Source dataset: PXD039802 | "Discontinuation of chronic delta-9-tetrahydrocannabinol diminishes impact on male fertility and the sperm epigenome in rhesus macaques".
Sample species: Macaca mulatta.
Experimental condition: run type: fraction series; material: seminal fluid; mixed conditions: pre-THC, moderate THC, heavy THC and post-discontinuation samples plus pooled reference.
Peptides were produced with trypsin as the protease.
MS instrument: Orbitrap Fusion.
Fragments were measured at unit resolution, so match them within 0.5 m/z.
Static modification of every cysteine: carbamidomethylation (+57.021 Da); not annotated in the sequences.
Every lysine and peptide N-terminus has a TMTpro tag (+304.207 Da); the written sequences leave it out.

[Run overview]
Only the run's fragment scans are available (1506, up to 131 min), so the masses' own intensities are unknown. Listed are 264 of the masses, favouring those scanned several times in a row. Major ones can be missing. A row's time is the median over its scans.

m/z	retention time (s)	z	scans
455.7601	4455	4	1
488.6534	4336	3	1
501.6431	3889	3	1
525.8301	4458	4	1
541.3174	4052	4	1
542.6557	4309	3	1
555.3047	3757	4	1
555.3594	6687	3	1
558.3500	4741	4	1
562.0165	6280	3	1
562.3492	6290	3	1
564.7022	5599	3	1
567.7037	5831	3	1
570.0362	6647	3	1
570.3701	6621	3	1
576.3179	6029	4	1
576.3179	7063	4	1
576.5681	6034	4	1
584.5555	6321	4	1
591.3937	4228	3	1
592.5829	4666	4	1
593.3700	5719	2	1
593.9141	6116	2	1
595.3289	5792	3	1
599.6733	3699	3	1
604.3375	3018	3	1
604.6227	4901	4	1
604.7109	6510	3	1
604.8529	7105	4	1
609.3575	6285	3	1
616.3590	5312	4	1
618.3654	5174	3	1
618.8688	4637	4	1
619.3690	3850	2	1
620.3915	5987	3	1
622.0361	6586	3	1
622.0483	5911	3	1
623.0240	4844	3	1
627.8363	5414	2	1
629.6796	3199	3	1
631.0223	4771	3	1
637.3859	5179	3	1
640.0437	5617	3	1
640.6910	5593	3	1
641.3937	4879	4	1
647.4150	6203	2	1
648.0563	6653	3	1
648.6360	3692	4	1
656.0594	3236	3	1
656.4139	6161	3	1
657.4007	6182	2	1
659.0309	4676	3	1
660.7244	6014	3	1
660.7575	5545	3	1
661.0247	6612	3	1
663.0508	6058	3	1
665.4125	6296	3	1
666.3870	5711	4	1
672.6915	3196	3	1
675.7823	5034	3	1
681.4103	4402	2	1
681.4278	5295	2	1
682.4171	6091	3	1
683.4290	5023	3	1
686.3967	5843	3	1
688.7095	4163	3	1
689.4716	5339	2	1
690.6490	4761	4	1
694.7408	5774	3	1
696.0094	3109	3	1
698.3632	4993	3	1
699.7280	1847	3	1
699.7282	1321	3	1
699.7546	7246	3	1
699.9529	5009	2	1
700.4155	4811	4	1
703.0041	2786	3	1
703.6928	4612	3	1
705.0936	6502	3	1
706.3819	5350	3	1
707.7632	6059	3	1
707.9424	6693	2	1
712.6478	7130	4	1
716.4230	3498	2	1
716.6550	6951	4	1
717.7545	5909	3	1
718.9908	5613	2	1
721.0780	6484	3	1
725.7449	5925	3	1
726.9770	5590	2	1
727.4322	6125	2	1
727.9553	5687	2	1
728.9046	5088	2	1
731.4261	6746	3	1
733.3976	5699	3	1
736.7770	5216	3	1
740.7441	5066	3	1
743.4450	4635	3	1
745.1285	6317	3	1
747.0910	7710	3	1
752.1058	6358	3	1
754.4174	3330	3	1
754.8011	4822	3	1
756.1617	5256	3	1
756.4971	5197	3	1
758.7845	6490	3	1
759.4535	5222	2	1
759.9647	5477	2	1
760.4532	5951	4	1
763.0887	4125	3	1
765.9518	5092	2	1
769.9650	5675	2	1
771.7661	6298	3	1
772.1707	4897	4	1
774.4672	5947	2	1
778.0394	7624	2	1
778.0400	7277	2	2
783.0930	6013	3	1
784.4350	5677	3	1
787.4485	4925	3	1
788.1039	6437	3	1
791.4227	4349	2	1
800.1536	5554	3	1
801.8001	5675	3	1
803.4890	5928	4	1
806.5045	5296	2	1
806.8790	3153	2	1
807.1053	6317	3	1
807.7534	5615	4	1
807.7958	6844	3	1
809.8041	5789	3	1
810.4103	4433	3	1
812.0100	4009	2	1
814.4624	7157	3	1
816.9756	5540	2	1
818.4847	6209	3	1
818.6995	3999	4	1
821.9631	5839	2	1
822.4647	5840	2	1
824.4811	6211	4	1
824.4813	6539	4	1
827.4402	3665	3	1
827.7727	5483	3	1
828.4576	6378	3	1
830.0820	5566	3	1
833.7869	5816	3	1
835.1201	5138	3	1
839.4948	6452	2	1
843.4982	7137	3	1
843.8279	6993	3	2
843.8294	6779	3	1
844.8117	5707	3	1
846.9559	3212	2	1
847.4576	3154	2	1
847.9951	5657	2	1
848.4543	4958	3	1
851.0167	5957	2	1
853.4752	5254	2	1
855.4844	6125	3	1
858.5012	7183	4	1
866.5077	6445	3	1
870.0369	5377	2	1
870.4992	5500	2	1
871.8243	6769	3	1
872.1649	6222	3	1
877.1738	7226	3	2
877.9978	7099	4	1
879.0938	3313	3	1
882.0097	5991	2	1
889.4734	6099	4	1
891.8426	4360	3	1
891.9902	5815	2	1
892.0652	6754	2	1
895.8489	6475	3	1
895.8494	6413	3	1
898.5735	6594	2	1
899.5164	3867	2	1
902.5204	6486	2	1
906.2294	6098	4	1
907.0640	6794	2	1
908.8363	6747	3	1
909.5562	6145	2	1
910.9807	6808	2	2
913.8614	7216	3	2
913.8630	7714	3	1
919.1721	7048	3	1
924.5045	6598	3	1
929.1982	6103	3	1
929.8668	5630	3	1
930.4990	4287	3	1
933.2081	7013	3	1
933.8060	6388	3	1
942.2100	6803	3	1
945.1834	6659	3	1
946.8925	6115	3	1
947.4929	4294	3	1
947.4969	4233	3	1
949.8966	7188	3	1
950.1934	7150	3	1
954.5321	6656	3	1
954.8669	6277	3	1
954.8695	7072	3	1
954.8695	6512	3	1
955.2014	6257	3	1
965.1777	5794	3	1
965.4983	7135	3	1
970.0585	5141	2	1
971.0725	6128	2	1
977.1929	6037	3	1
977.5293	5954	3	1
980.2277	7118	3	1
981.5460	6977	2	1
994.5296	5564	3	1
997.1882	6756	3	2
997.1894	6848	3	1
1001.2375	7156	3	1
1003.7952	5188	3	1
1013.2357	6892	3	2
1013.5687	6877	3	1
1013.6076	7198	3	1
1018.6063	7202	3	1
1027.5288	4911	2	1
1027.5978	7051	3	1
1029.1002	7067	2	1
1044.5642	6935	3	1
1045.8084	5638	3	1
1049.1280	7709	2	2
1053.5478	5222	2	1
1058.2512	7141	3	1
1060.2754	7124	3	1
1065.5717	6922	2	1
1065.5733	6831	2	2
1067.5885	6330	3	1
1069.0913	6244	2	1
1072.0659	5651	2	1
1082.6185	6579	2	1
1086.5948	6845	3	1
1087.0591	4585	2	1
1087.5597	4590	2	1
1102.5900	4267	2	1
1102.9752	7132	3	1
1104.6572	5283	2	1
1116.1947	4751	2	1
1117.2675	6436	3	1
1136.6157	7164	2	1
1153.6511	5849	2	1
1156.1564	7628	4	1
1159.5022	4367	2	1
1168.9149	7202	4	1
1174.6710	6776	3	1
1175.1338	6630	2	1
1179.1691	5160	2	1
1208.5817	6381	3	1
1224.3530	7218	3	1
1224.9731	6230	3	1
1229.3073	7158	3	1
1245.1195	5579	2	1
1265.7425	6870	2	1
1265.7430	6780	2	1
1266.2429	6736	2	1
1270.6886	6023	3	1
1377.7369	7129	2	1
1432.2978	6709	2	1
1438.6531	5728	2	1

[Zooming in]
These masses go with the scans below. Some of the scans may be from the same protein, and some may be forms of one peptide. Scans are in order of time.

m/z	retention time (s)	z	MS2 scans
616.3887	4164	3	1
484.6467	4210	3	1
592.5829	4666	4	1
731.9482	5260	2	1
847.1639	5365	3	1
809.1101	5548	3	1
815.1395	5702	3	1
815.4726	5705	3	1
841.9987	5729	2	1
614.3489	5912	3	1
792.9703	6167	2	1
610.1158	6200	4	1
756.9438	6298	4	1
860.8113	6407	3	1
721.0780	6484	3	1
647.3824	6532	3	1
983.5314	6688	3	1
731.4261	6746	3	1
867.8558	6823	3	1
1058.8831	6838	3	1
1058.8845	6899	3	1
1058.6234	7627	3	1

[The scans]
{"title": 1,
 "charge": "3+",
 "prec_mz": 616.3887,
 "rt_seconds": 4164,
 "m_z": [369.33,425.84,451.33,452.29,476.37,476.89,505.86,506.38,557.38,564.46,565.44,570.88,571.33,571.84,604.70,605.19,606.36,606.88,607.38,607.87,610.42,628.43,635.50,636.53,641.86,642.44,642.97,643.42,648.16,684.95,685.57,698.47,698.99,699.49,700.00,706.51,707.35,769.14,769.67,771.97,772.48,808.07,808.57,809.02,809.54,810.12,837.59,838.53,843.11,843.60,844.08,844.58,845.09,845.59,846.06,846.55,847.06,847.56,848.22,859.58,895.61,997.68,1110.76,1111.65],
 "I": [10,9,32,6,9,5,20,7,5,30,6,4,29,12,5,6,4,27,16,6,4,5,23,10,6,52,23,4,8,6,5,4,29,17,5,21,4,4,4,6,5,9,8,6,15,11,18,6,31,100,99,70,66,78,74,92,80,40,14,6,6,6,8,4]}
Fragment assignments: 369.33 [b1++] | 425.84 [b2++] | 451.33 [y1] | 452.29 [y1 iso1] | 505.86 [b3++] | 564.46 [y2] | 565.44 [y2 iso1] | 571.33 [b4++] | 606.88 [b5++] | 635.50 [y3] | 636.53 [y3 iso1] | 642.44 [b6++] | 698.99 [b7++] | 706.51 [y4] | 707.35 [y4 iso1] | 837.59 [y5] | 838.53 [y5 iso1] | 997.68 [y6] | 1110.76 [y7] | 1111.65 [y7 iso1]
Putative peptide: KLCMAALK - 99%
From: Vitamin D-binding protein (GC, F6WR51)

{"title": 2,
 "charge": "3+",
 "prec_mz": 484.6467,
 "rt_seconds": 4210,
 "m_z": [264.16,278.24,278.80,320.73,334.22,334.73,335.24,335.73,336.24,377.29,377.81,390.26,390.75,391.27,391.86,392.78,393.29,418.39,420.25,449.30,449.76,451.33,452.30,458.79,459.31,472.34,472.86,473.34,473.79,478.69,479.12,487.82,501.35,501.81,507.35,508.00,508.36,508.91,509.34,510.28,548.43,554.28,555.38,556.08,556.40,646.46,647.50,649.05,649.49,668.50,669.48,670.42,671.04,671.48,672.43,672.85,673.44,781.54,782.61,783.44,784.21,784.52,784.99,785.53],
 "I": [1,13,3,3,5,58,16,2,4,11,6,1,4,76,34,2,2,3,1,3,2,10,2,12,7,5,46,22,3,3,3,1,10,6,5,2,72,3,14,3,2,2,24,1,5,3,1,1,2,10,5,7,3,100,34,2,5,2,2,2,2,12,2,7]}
Fragment assignments: 278.24 [b2++] | 334.73 [b3++] | 391.27 [b4++] | 418.39 [b1] | 449.30 [y5++] | 451.33 [y1] | 452.30 [y1 iso1] | 472.86 [b5++] | 501.35 [b6++] | 508.36 [y2] | 555.38 [b2] | 668.50 [b3] | 669.48 [b3 iso1] | 671.48 [y3] | 672.43 [y3 iso1] | 781.54 [b4] | 784.52 [y4]
Putative peptide: LHLLYGK - 99%
From: Adhesion G-protein coupled receptor G1 (ADGRG1, Q50DM8)

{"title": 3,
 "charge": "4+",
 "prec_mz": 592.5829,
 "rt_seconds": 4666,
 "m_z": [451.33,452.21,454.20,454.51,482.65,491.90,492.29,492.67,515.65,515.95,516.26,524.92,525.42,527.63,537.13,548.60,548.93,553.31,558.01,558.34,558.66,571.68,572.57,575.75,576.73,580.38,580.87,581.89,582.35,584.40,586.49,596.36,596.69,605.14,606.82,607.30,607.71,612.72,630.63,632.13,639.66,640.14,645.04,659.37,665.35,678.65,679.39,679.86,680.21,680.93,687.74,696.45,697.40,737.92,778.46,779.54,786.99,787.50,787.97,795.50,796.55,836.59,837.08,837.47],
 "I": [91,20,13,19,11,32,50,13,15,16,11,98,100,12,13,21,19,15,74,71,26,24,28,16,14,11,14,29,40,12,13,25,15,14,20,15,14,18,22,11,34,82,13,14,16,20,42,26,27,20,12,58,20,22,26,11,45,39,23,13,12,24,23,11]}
Fragment assignments: 451.33 [y1] | 452.21 [y1 iso1] | 582.35 [y2] | 607.30 [b6++ or b2-NH3] | 696.45 [y3] | 697.40 [y3 iso1] | 786.99 [b9++] | 795.50 [y4] | 836.59 [b10++]
Putative peptide: YREWHHFLVVNMK - 98%
From: Phosphatidylethanolamine-binding protein 1 (PEBP1, A0A1D5QFC1)

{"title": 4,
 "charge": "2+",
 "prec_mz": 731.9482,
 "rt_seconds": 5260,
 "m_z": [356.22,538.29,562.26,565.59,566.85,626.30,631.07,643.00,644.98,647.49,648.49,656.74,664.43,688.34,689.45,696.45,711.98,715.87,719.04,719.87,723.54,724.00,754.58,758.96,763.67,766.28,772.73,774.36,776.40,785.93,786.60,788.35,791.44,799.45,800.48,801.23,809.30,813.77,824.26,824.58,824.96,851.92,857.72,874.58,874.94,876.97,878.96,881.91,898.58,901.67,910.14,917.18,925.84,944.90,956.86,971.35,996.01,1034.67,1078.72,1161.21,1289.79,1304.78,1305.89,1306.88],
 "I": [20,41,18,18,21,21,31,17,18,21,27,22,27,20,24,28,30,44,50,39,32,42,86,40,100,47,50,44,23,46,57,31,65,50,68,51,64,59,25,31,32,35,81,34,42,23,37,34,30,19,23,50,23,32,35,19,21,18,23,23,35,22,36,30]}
Fragment assignments: -
Putative peptide: no confident match

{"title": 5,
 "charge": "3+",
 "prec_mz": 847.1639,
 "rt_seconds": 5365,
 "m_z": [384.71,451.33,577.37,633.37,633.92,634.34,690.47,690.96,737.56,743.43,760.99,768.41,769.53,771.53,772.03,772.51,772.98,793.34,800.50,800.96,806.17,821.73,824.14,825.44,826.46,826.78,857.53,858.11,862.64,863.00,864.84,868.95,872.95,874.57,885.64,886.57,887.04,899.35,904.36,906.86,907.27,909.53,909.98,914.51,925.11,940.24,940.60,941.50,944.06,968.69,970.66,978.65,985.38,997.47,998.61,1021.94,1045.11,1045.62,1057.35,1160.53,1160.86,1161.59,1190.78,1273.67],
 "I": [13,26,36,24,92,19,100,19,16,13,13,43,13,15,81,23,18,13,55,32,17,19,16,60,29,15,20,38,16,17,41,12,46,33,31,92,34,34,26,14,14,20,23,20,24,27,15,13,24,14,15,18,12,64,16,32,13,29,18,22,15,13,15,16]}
Fragment assignments: 384.71 [y4++] | 451.33 [y1] | 577.37 [b5++] | 633.92 [b6++] | 690.47 [b7++] | 737.56 [b1] | 768.41 [y4] | 769.53 [y4 iso1] | 772.03 [b8++] | 800.50 [b9++] | 825.44 [y5] | 826.46 [y5 iso1] | 858.11 [b10++] | 886.57 [b11++] | 940.60 [y6] | 997.47 [y7] | 998.61 [y7 iso1] | 1045.11 [b14++] | 1160.53 [y8] | 1273.67 [y9]
Putative peptide: KPFTAILYGN[+0.9840]GPGYK - 98%
From: Alkaline phosphatase (ALPL, A0A1D5R5B1)

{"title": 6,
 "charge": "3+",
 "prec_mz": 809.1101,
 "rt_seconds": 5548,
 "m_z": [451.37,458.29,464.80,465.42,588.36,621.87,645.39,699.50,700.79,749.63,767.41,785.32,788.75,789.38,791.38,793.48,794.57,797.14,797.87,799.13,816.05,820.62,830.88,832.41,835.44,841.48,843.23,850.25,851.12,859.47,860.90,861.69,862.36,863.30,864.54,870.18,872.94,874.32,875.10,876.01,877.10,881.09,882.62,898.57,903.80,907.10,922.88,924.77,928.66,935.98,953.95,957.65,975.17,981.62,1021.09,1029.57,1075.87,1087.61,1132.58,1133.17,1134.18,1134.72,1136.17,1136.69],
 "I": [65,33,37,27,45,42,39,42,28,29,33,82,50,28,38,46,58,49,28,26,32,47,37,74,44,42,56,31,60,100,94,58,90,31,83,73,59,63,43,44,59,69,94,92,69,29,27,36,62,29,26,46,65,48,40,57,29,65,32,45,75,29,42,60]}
Fragment assignments: 451.37 [y1] | 588.36 [y2] | 645.39 [y3] | 749.63 [b10++] | 789.38 [b11-H2O++ or b11-NH3++] | 797.87 [b11++] | 841.48 [b4] | 922.88 [y13++] | 928.66 [y5] | 1029.57 [b6]
Putative peptide: YLLFTSPQENPWGHK - 90%
From: Amine oxidase (EGK_14339, G7MNG0)

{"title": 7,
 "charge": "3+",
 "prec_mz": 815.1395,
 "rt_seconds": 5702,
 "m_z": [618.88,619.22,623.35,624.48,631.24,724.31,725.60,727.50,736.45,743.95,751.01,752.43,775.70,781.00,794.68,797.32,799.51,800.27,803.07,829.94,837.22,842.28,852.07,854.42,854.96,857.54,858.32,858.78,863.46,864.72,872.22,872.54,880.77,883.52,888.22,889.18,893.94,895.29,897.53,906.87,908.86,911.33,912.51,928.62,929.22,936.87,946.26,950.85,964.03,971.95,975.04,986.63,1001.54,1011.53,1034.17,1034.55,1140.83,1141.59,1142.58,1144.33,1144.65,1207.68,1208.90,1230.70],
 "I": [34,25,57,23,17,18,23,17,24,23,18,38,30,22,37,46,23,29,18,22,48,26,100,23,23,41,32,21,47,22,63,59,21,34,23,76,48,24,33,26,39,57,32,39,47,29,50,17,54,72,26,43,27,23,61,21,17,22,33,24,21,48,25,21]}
Fragment assignments: 618.88 [b8++] | 623.35 [y3] | 624.48 [y3 iso1] | 724.31 [b10++] | 736.45 [y4] | 781.00 [b11++] | 842.28 [b4] | 854.42 [b12++] | 883.52 [y5] | 1011.53 [b6-NH3] | 1207.68 [y8]
Putative peptide: NYFISVAHPNLFIATK - 99%
From: Interleukin-1 alpha (IL1A, P48089)

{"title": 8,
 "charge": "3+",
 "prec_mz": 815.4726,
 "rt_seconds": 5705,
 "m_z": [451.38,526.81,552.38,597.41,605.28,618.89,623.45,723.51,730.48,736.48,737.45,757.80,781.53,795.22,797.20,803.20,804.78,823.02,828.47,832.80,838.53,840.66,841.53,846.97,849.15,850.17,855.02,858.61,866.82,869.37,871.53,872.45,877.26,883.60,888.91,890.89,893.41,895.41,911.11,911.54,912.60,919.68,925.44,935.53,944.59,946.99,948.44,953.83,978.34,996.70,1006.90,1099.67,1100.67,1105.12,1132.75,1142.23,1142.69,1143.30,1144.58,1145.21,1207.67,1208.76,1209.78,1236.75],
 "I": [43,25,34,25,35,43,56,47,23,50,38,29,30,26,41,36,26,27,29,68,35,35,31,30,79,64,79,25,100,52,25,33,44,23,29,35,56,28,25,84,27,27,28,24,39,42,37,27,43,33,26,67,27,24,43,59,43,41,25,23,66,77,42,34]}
Compared with scan 7, this peptide measures about 1.00 Da heavier. Shared peaks include scan 7's b8++, y3, y4 and y5.
Fragment assignments: 451.38 [y1] | 552.38 [y2] | 618.89 [b8++] | 623.45 [y3] | 736.48 [y4] | 781.53 [b11++] | 855.02 [b12++] | 858.61 [y13++] | 883.60 [y5] | 911.54 [b13++ or b5-H2O] | 946.99 [b14++] | 996.70 [y6] | 1099.67 [b7] | 1100.67 [b7 iso1] | 1208.76 [y8] | 1209.78 [y8 iso1] | 1236.75 [b8]
Putative peptide: NYFISVAHPN[+0.9840]LFIATK - 55%; alternatively N[+0.9840]YFISVAHPNLFIATK - 30%; alternatively NYFISVAHPNLFIATK at M+1 - 5%
The extra dalton could be deamidation or an isotope peak.
From: Interleukin-1 alpha (IL1A, P48089)

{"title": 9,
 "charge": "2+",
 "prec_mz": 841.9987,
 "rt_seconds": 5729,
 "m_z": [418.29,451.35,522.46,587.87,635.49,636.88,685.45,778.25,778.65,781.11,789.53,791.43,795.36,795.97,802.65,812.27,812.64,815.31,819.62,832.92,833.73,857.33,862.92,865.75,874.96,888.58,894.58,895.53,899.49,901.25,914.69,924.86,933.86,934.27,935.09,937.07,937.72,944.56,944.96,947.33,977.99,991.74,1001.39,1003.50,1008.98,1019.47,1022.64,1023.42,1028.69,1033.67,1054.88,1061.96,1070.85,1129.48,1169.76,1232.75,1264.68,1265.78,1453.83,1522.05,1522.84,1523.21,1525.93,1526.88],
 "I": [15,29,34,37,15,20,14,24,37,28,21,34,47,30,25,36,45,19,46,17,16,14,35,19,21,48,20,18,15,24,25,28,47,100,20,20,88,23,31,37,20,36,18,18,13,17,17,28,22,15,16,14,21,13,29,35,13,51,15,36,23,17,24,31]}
Fragment assignments: 418.29 [b1] | 451.35 [y1] | 522.46 [y2] | 635.49 [y3] | 789.53 [b4] | 795.36 [y4] | 832.92 [prec-H2O++] | 888.58 [b5] | 894.58 [y5] | 1232.75 [b8] | 1265.78 [y8]
Putative peptide: LANWVCLAK - 99%
From: Lysozyme C (LYZ, P30201)

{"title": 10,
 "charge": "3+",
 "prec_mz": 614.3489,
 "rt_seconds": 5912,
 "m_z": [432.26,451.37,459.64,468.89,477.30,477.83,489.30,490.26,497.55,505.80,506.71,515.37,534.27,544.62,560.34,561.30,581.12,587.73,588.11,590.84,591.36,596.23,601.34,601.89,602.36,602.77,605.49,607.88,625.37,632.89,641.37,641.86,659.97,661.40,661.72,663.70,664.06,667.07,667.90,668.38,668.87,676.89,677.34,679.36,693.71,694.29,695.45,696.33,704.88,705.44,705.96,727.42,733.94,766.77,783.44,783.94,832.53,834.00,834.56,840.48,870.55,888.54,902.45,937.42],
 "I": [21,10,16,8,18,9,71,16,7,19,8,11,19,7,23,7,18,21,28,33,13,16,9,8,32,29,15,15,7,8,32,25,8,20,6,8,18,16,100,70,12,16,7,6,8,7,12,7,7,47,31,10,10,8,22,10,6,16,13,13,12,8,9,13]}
Fragment assignments: 432.26 [y4] | 489.30 [y5] | 490.26 [y5 iso1] | 534.27 [b8++] | 560.34 [y6] | 561.30 [y6 iso1] | 590.84 [b9++] | 641.37 [b10++] | 661.40 [y7] | 667.90 [b11-H2O++] | 676.89 [b11++] | 704.88 [y14++] | 727.42 [b4] | 733.94 [b13++] | 783.44 [b14++] | 834.00 [b15++] | 840.48 [b5] | 888.54 [y10]
Putative peptide: GAMYLLGGLTAGGVTR - 90%
From: Multiple epidermal growth factor-like domains protein 8 (MEGF8, A0A1D5Q5S1)

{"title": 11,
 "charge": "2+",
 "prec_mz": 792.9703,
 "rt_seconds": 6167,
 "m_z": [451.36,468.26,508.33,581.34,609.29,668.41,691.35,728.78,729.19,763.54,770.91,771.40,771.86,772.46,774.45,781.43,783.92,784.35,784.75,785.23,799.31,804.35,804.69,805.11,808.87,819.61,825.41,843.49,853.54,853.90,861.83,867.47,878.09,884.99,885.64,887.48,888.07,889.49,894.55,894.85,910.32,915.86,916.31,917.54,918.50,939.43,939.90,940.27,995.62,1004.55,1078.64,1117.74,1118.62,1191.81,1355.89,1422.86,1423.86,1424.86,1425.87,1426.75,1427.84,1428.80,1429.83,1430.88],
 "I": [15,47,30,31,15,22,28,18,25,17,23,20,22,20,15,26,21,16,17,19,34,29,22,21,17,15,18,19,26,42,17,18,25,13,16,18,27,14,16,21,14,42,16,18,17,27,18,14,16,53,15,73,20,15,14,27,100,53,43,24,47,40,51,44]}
Fragment assignments: 468.26 [b1] | 581.34 [b2] | 668.41 [b3] | 691.35 [y6] | 763.54 [b4-H2O] | 781.43 [b4] | 783.92 [prec-H2O++] | 804.35 [y7] | 894.55 [b5] | 917.54 [y8] | 995.62 [b6] | 1004.55 [y9] | 1078.64 [b7-H2O] | 1117.74 [y10] | 1118.62 [y10 iso1] | 1191.81 [b8-H2O]
Putative peptide: YLSLLTTLSNR - 99%
From: Vitamin D-binding protein (GC, F6WR51)

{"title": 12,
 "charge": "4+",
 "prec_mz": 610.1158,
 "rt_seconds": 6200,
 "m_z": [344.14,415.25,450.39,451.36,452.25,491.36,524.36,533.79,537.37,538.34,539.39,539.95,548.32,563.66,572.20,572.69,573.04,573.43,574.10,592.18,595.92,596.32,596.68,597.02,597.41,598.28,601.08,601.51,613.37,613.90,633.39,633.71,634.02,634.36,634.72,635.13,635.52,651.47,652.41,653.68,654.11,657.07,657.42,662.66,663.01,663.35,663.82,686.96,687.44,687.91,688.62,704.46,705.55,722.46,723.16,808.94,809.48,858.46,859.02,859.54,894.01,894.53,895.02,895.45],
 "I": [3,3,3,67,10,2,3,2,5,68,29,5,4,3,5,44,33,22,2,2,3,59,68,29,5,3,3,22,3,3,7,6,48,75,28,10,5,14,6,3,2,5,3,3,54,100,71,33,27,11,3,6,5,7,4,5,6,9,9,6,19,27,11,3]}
Fragment assignments: 451.36 [y1] | 452.25 [y1 iso1] | 538.34 [y2] | 539.39 [y2 iso1] | 651.47 [y3] | 652.41 [y3 iso1] | 686.96 [b6++] | 704.46 [y4-H2O] | 722.46 [y4] | 858.46 [b9++] | 894.01 [b10++]
Putative peptide: LEMDKFPFVALSK - 99%
From: Alkaline phosphatase (ALPL, A0A1D5R5B1)

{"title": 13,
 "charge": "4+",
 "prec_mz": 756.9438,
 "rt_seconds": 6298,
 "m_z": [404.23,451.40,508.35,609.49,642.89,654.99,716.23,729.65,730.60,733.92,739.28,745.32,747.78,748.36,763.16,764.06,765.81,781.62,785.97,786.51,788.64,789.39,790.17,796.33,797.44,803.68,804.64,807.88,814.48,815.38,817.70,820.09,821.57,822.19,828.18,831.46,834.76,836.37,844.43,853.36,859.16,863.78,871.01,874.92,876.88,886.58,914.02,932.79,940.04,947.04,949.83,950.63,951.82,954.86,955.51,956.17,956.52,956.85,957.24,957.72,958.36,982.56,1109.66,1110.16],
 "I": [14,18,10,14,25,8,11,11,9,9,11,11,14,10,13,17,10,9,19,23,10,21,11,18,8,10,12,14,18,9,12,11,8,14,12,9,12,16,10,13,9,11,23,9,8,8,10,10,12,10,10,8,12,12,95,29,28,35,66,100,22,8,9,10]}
Fragment assignments: -
Putative peptide: unassigned

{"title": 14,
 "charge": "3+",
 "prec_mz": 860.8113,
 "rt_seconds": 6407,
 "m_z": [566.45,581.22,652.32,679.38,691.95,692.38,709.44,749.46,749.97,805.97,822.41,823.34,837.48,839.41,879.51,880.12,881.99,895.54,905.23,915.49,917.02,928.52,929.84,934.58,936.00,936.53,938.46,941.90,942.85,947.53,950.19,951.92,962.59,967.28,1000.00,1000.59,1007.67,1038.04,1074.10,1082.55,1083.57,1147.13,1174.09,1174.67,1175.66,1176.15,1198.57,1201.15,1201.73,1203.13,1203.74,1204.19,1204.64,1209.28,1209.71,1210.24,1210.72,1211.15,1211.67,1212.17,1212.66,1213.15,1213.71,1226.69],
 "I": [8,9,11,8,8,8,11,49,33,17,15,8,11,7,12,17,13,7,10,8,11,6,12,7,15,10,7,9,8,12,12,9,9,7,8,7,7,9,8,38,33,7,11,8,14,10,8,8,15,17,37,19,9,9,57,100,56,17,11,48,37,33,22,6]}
Fragment assignments: 581.22 [y5] | 652.32 [b3] | 691.95 [b7++] | 709.44 [b4 or y6] | 749.46 [b8++] | 805.97 [b9++] | 822.41 [y7] | 823.34 [y7 iso1] | 837.48 [b5] | 879.51 [b10++] | 936.00 [y13++ or b11++] | 1000.00 [b12++] | 1038.04 [y15++] | 1082.55 [y9] | 1083.57 [y9 iso1] | 1203.13 [b16++]
Putative peptide: EAFGQIKDLFLQGAYDR at M+1 - 95%
From: Dipeptidyl peptidase 2 (DPP7, A0A5F7ZIN4)

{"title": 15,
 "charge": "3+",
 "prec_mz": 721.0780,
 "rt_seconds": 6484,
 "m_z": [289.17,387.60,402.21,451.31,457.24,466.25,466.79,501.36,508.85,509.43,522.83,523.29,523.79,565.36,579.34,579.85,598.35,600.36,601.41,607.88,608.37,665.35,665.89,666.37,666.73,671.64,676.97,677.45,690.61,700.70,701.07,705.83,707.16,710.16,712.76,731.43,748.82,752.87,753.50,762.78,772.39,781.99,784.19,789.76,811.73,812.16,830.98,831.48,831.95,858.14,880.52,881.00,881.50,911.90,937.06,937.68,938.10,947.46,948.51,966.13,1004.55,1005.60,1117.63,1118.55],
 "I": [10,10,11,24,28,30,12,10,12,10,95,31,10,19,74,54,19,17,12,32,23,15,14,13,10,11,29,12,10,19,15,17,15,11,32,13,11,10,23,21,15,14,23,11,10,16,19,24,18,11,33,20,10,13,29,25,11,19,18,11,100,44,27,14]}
Fragment assignments: 289.17 [y3] | 402.21 [y4] | 466.25 [b6++] | 501.36 [y5] | 522.83 [b7++] | 565.36 [b2] | 579.34 [b8++] | 600.36 [y6] | 607.88 [b9++] | 665.35 [b10++] | 731.43 [y7] | 830.98 [b13++] | 880.52 [b14++] | 937.06 [b15++] | 947.46 [y9] | 1004.55 [y10] | 1005.60 [y10 iso1] | 1117.63 [y11] | 1118.55 [y11 iso1]
Putative peptide: LFHASALLGDTMVVLGGR - 99%
From: Multiple epidermal growth factor-like domains protein 8 (MEGF8, A0A1D5Q5S1)

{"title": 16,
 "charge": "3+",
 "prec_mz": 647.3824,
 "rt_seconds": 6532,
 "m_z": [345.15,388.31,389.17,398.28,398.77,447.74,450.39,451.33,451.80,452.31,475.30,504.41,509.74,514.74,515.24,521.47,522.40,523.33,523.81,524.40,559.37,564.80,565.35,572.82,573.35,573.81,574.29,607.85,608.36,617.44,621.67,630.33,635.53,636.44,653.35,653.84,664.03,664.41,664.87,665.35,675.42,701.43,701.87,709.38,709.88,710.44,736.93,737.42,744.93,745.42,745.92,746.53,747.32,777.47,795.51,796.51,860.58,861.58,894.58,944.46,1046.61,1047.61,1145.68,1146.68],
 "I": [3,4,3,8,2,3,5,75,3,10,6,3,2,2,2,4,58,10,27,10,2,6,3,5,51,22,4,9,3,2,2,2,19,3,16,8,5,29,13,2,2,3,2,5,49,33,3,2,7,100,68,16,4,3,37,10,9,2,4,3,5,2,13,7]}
Compared with scan 9, the neutral mass is about 257.14 Da heavier. The peaks in common include that scan's y1, y2, y3, y4 and y5. Moved by the same mass: scan 9's b1 to 675.42 (b4 here), b4 to 1046.61 (b7 here), b5 to 1145.68 (b8 here).
Fragment assignments: 398.28 [y4++] | 451.33 [y1] | 475.30 [b2] | 504.41 [y2-H2O] | 522.40 [y2] | 523.33 [y2 iso1] | 523.81 [b7++] | 573.35 [b8++] | 617.44 [y3-H2O] | 635.53 [y3] | 636.44 [y3 iso1] | 653.35 [b9++] | 675.42 [b4] | 709.88 [b10++] | 745.42 [b11++] | 777.47 [y4-H2O] | 795.51 [y4] | 796.51 [y4 iso1] | 860.58 [b6] | 861.58 [b6 iso1] | 894.58 [y5] | 1046.61 [b7] | 1047.61 [b7 iso1] | 1145.68 [b8] | 1146.68 [b8 iso1]
Putative peptide: GISLANWVCLAK - 99%
From: Lysozyme C (LYZ, P30201)

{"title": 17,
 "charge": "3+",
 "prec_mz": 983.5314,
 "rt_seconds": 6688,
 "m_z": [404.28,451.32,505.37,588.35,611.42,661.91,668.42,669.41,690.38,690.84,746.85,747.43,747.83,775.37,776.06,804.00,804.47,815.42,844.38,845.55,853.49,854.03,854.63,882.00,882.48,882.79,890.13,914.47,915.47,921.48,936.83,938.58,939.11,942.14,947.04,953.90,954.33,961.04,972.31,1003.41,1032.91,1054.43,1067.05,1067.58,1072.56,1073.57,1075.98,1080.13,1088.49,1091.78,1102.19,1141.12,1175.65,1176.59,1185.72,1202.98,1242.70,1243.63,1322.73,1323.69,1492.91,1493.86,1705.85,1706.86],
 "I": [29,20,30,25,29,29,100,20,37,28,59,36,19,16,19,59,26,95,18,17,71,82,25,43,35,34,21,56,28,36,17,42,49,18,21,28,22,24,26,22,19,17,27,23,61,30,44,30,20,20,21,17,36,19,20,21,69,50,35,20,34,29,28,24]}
Fragment assignments: 404.28 [b1] | 451.32 [y1] | 505.37 [b2] | 611.42 [y2] | 661.91 [b10++] | 668.42 [y3] | 669.41 [y3 iso1] | 746.85 [b12++] | 775.37 [b13++] | 804.00 [b14++] | 815.42 [y4] | 853.49 [b15++] | 882.00 [b16++] | 914.47 [y5] | 915.47 [y5 iso1] | 936.83 [y16++] | 938.58 [b17++] | 972.31 [y17++] | 1067.05 [b20++] | 1072.56 [y7] | 1073.57 [y7 iso1] | 1175.65 [b9] | 1176.59 [b9 iso1] | 1185.72 [y8] | 1242.70 [y9] | 1243.63 [y9 iso1] | 1322.73 [b10] | 1323.69 [b10 iso1] | 1492.91 [b12] | 1493.86 [b12 iso1] | 1705.85 [b15] | 1706.86 [b15 iso1]
Putative peptide: VTPGSVCAVFGLGGVGLSAVM[+15.9949]GCK at M+1 - 99%
From: Alcohol dehydrogenase 1B (class I), beta polypeptide (LOC711061, F6Y3V7)

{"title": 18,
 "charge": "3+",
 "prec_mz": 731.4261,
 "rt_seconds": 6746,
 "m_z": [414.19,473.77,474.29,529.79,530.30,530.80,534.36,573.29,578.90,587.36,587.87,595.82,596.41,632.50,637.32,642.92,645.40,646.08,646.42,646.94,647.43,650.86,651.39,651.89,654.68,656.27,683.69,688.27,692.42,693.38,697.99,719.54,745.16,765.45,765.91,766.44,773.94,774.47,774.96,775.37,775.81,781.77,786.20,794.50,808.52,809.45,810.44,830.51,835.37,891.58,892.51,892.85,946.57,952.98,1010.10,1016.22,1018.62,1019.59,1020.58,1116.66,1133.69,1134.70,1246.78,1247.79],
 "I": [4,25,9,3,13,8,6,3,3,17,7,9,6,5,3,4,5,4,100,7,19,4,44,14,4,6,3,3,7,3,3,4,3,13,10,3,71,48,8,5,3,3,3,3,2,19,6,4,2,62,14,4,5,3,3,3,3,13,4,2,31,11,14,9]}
Fragment assignments: 473.77 [b5++] | 530.30 [b6++] | 534.36 [y4] | 587.36 [b7++] | 646.42 [b3] | 647.43 [y5] | 651.39 [b8++] | 692.42 [y11++] | 794.50 [y6] | 809.45 [b4] | 810.44 [b4 iso1] | 891.58 [y7] | 892.51 [y7 iso1] | 946.57 [b5] | 1019.59 [y8] | 1020.58 [y8 iso1] | 1116.66 [y9-NH3] | 1133.69 [y9] | 1134.70 [y9 iso1] | 1246.78 [y10] | 1247.79 [y10 iso1]
Putative peptide: LLDYHLNQPFIFVLR - 99%
From: Serpin family F member 1 (SERPINF1, F6ZGR2)

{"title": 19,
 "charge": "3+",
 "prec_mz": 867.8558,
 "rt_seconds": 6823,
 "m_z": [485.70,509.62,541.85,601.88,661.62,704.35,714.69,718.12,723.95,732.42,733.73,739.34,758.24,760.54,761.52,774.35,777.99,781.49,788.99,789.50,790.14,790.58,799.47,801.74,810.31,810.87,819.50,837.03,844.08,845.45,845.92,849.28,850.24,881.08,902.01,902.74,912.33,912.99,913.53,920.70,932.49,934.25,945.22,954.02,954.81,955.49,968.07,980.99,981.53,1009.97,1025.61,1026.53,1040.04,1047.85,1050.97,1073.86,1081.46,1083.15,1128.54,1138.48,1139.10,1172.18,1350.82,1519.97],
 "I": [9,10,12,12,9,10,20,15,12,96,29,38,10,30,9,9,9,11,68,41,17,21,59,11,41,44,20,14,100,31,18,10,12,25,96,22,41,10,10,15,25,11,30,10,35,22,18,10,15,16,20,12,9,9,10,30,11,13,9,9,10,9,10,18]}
Fragment assignments: 541.85 [b7++] | 732.42 [b11++] | 760.54 [y15++] | 781.49 [y8-H2O] | 788.99 [b12++] | 799.47 [y8] | 845.45 [b13++] | 902.01 [b14++] | 912.33 [y9] | 1025.61 [y10] | 1026.53 [y10 iso1] | 1350.82 [b10] | 1519.97 [y15]
Putative peptide: HVSILDLPGNILIIPQATLGGR - 90%
From: D-aminoacyl-tRNA deacylase 2 (DTD2, F6VY10)

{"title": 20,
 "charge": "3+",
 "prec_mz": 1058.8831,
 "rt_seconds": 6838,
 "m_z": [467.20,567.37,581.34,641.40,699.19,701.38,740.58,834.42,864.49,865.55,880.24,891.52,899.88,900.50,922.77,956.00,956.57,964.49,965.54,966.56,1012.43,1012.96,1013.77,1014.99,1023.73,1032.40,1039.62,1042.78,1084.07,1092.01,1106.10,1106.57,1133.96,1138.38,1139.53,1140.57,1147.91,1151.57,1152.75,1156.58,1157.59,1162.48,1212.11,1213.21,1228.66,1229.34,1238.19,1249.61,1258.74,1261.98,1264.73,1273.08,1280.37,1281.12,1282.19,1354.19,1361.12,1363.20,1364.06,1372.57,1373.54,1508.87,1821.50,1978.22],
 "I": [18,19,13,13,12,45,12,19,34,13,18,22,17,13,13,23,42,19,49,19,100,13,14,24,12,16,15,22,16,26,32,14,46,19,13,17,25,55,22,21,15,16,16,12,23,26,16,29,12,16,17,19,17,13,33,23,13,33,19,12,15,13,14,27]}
Fragment assignments: 701.38 [y3] | 834.42 [y10++ or b11++] | 864.49 [y4] | 865.55 [y4 iso1] | 956.00 [b13++] | 965.54 [y5] | 966.56 [y5 iso1] | 1012.43 [b14++] | 1039.62 [y14++] | 1138.38 [y16++] | 1151.57 [y6] | 1152.75 [y6 iso1] | 1156.58 [b16++] | 1212.11 [y17++] | 1228.66 [b17-H2O++] | 1264.73 [y7] | 1281.12 [b18++]
Putative peptide: HFYFPTPTVLCNEIWTYSYK - 99%
From: Folate receptor alpha (FOLR1, F7BP60)

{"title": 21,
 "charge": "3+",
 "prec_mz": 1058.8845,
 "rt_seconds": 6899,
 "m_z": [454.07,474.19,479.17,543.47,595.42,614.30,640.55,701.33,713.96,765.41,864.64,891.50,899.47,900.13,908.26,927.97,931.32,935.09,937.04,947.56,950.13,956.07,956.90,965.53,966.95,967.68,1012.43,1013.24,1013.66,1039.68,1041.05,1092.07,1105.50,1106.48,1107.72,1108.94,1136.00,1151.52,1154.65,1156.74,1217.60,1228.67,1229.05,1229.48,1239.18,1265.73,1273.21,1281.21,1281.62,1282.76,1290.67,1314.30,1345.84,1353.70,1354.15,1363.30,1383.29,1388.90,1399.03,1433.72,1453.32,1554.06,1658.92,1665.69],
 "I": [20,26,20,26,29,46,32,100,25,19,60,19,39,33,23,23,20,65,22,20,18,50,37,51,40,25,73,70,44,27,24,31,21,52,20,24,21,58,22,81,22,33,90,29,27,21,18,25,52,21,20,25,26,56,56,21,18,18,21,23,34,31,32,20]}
The same precursor as scan 20. Shared peaks include that scan's b13++, b14++, y3, y4, y5, y6 and y14++.
Fragment assignments: 614.30 [y2] | 701.33 [y3] | 864.64 [y4] | 899.47 [b4] | 956.07 [b13++] | 965.53 [y5] | 1012.43 [b14++] | 1039.68 [y14++] | 1105.50 [b15++] | 1151.52 [y6] | 1228.67 [b17-H2O++] | 1281.62 [b18++] | 1353.70 [b19-H2O++]
Putative peptide: HFYFPTPTVLCNEIWTYSYK - 90%
From: Folate receptor alpha (FOLR1, F7BP60)

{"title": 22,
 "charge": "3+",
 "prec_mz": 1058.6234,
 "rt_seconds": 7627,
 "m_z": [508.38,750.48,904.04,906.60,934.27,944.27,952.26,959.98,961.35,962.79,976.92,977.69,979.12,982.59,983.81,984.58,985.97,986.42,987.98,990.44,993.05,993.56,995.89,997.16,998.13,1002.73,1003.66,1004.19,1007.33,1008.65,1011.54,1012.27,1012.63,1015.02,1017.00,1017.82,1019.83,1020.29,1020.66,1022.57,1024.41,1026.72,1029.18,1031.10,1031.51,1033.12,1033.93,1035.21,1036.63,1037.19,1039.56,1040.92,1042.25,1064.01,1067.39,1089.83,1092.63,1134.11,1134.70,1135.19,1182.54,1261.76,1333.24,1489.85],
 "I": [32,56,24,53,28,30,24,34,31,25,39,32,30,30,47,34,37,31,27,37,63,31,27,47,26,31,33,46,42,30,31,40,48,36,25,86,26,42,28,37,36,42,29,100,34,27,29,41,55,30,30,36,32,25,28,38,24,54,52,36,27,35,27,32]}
Fragment assignments: -
Putative peptide: no confident match

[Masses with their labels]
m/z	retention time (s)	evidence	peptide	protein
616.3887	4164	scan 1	KLCMAALK	Vitamin D-binding protein (F6WR51)
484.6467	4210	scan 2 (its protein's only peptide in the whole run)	LHLLYGK	ADGRG1 (rests on one peptide)
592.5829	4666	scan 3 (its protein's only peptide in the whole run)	YREWHHFLVVNMK	PEBP1 (rests on one peptide)
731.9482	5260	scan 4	no label	-
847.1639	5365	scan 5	KPFTAILYGN[+0.9840]GPGYK	ALPL
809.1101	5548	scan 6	YLLFTSPQENPWGHK	Amine oxidase (G7MNG0)
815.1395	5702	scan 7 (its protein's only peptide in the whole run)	NYFISVAHPNLFIATK	IL1A (rests on one peptide)
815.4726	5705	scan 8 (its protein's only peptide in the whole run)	NYFISVAHPN[+0.9840]LFIATK (uncertain)	IL1A (rests on one peptide)
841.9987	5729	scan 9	LANWVCLAK	LYZ
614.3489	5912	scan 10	GAMYLLGGLTAGGVTR	MEGF8
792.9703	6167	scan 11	YLSLLTTLSNR	Vitamin D-binding protein (F6WR51)
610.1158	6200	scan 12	LEMDKFPFVALSK	ALPL
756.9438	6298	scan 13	no label	-
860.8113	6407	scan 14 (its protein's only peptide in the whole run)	EAFGQIKDLFLQGAYDR at M+1	DPP7 (rests on one peptide)
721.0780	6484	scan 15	LFHASALLGDTMVVLGGR	MEGF8
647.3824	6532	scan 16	GISLANWVCLAK	LYZ
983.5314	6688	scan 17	VTPGSVCAVFGLGGVGLSAVM[+15.9949]GCK at M+1	Alcohol dehydrogenase 1B (class I), beta polypeptide (F6Y3V7)
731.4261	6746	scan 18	LLDYHLNQPFIFVLR	SERPINF1
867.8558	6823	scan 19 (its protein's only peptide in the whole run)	HVSILDLPGNILIIPQATLGGR	DTD2 (rests on one peptide)
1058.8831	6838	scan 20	HFYFPTPTVLCNEIWTYSYK	FOLR1
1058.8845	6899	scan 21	HFYFPTPTVLCNEIWTYSYK	FOLR1
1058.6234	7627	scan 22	no label	-

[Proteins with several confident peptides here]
- Scans 1 and 11: 2 peptides of Vitamin D-binding protein (GC, F6WR51). These scans cover residues 136-143 and 224-234 of its 509 residues.
- Scans 5 and 12: 2 peptides of Alkaline phosphatase (ALPL, A0A1D5R5B1). These scans cover residues 87-99 and 408-422 of its 524 residues.
- Scans 9 and 16: 2 peptides of Lysozyme C (LYZ, P30201). These scans cover residues 40-51 of its 148 residues.
- Scans 10 and 15: 2 peptides of Multiple epidermal growth factor-like domains protein 8 (MEGF8, A0A1D5Q5S1). These scans cover residues 1579-1594 and 1730-1747 of its 2789 residues.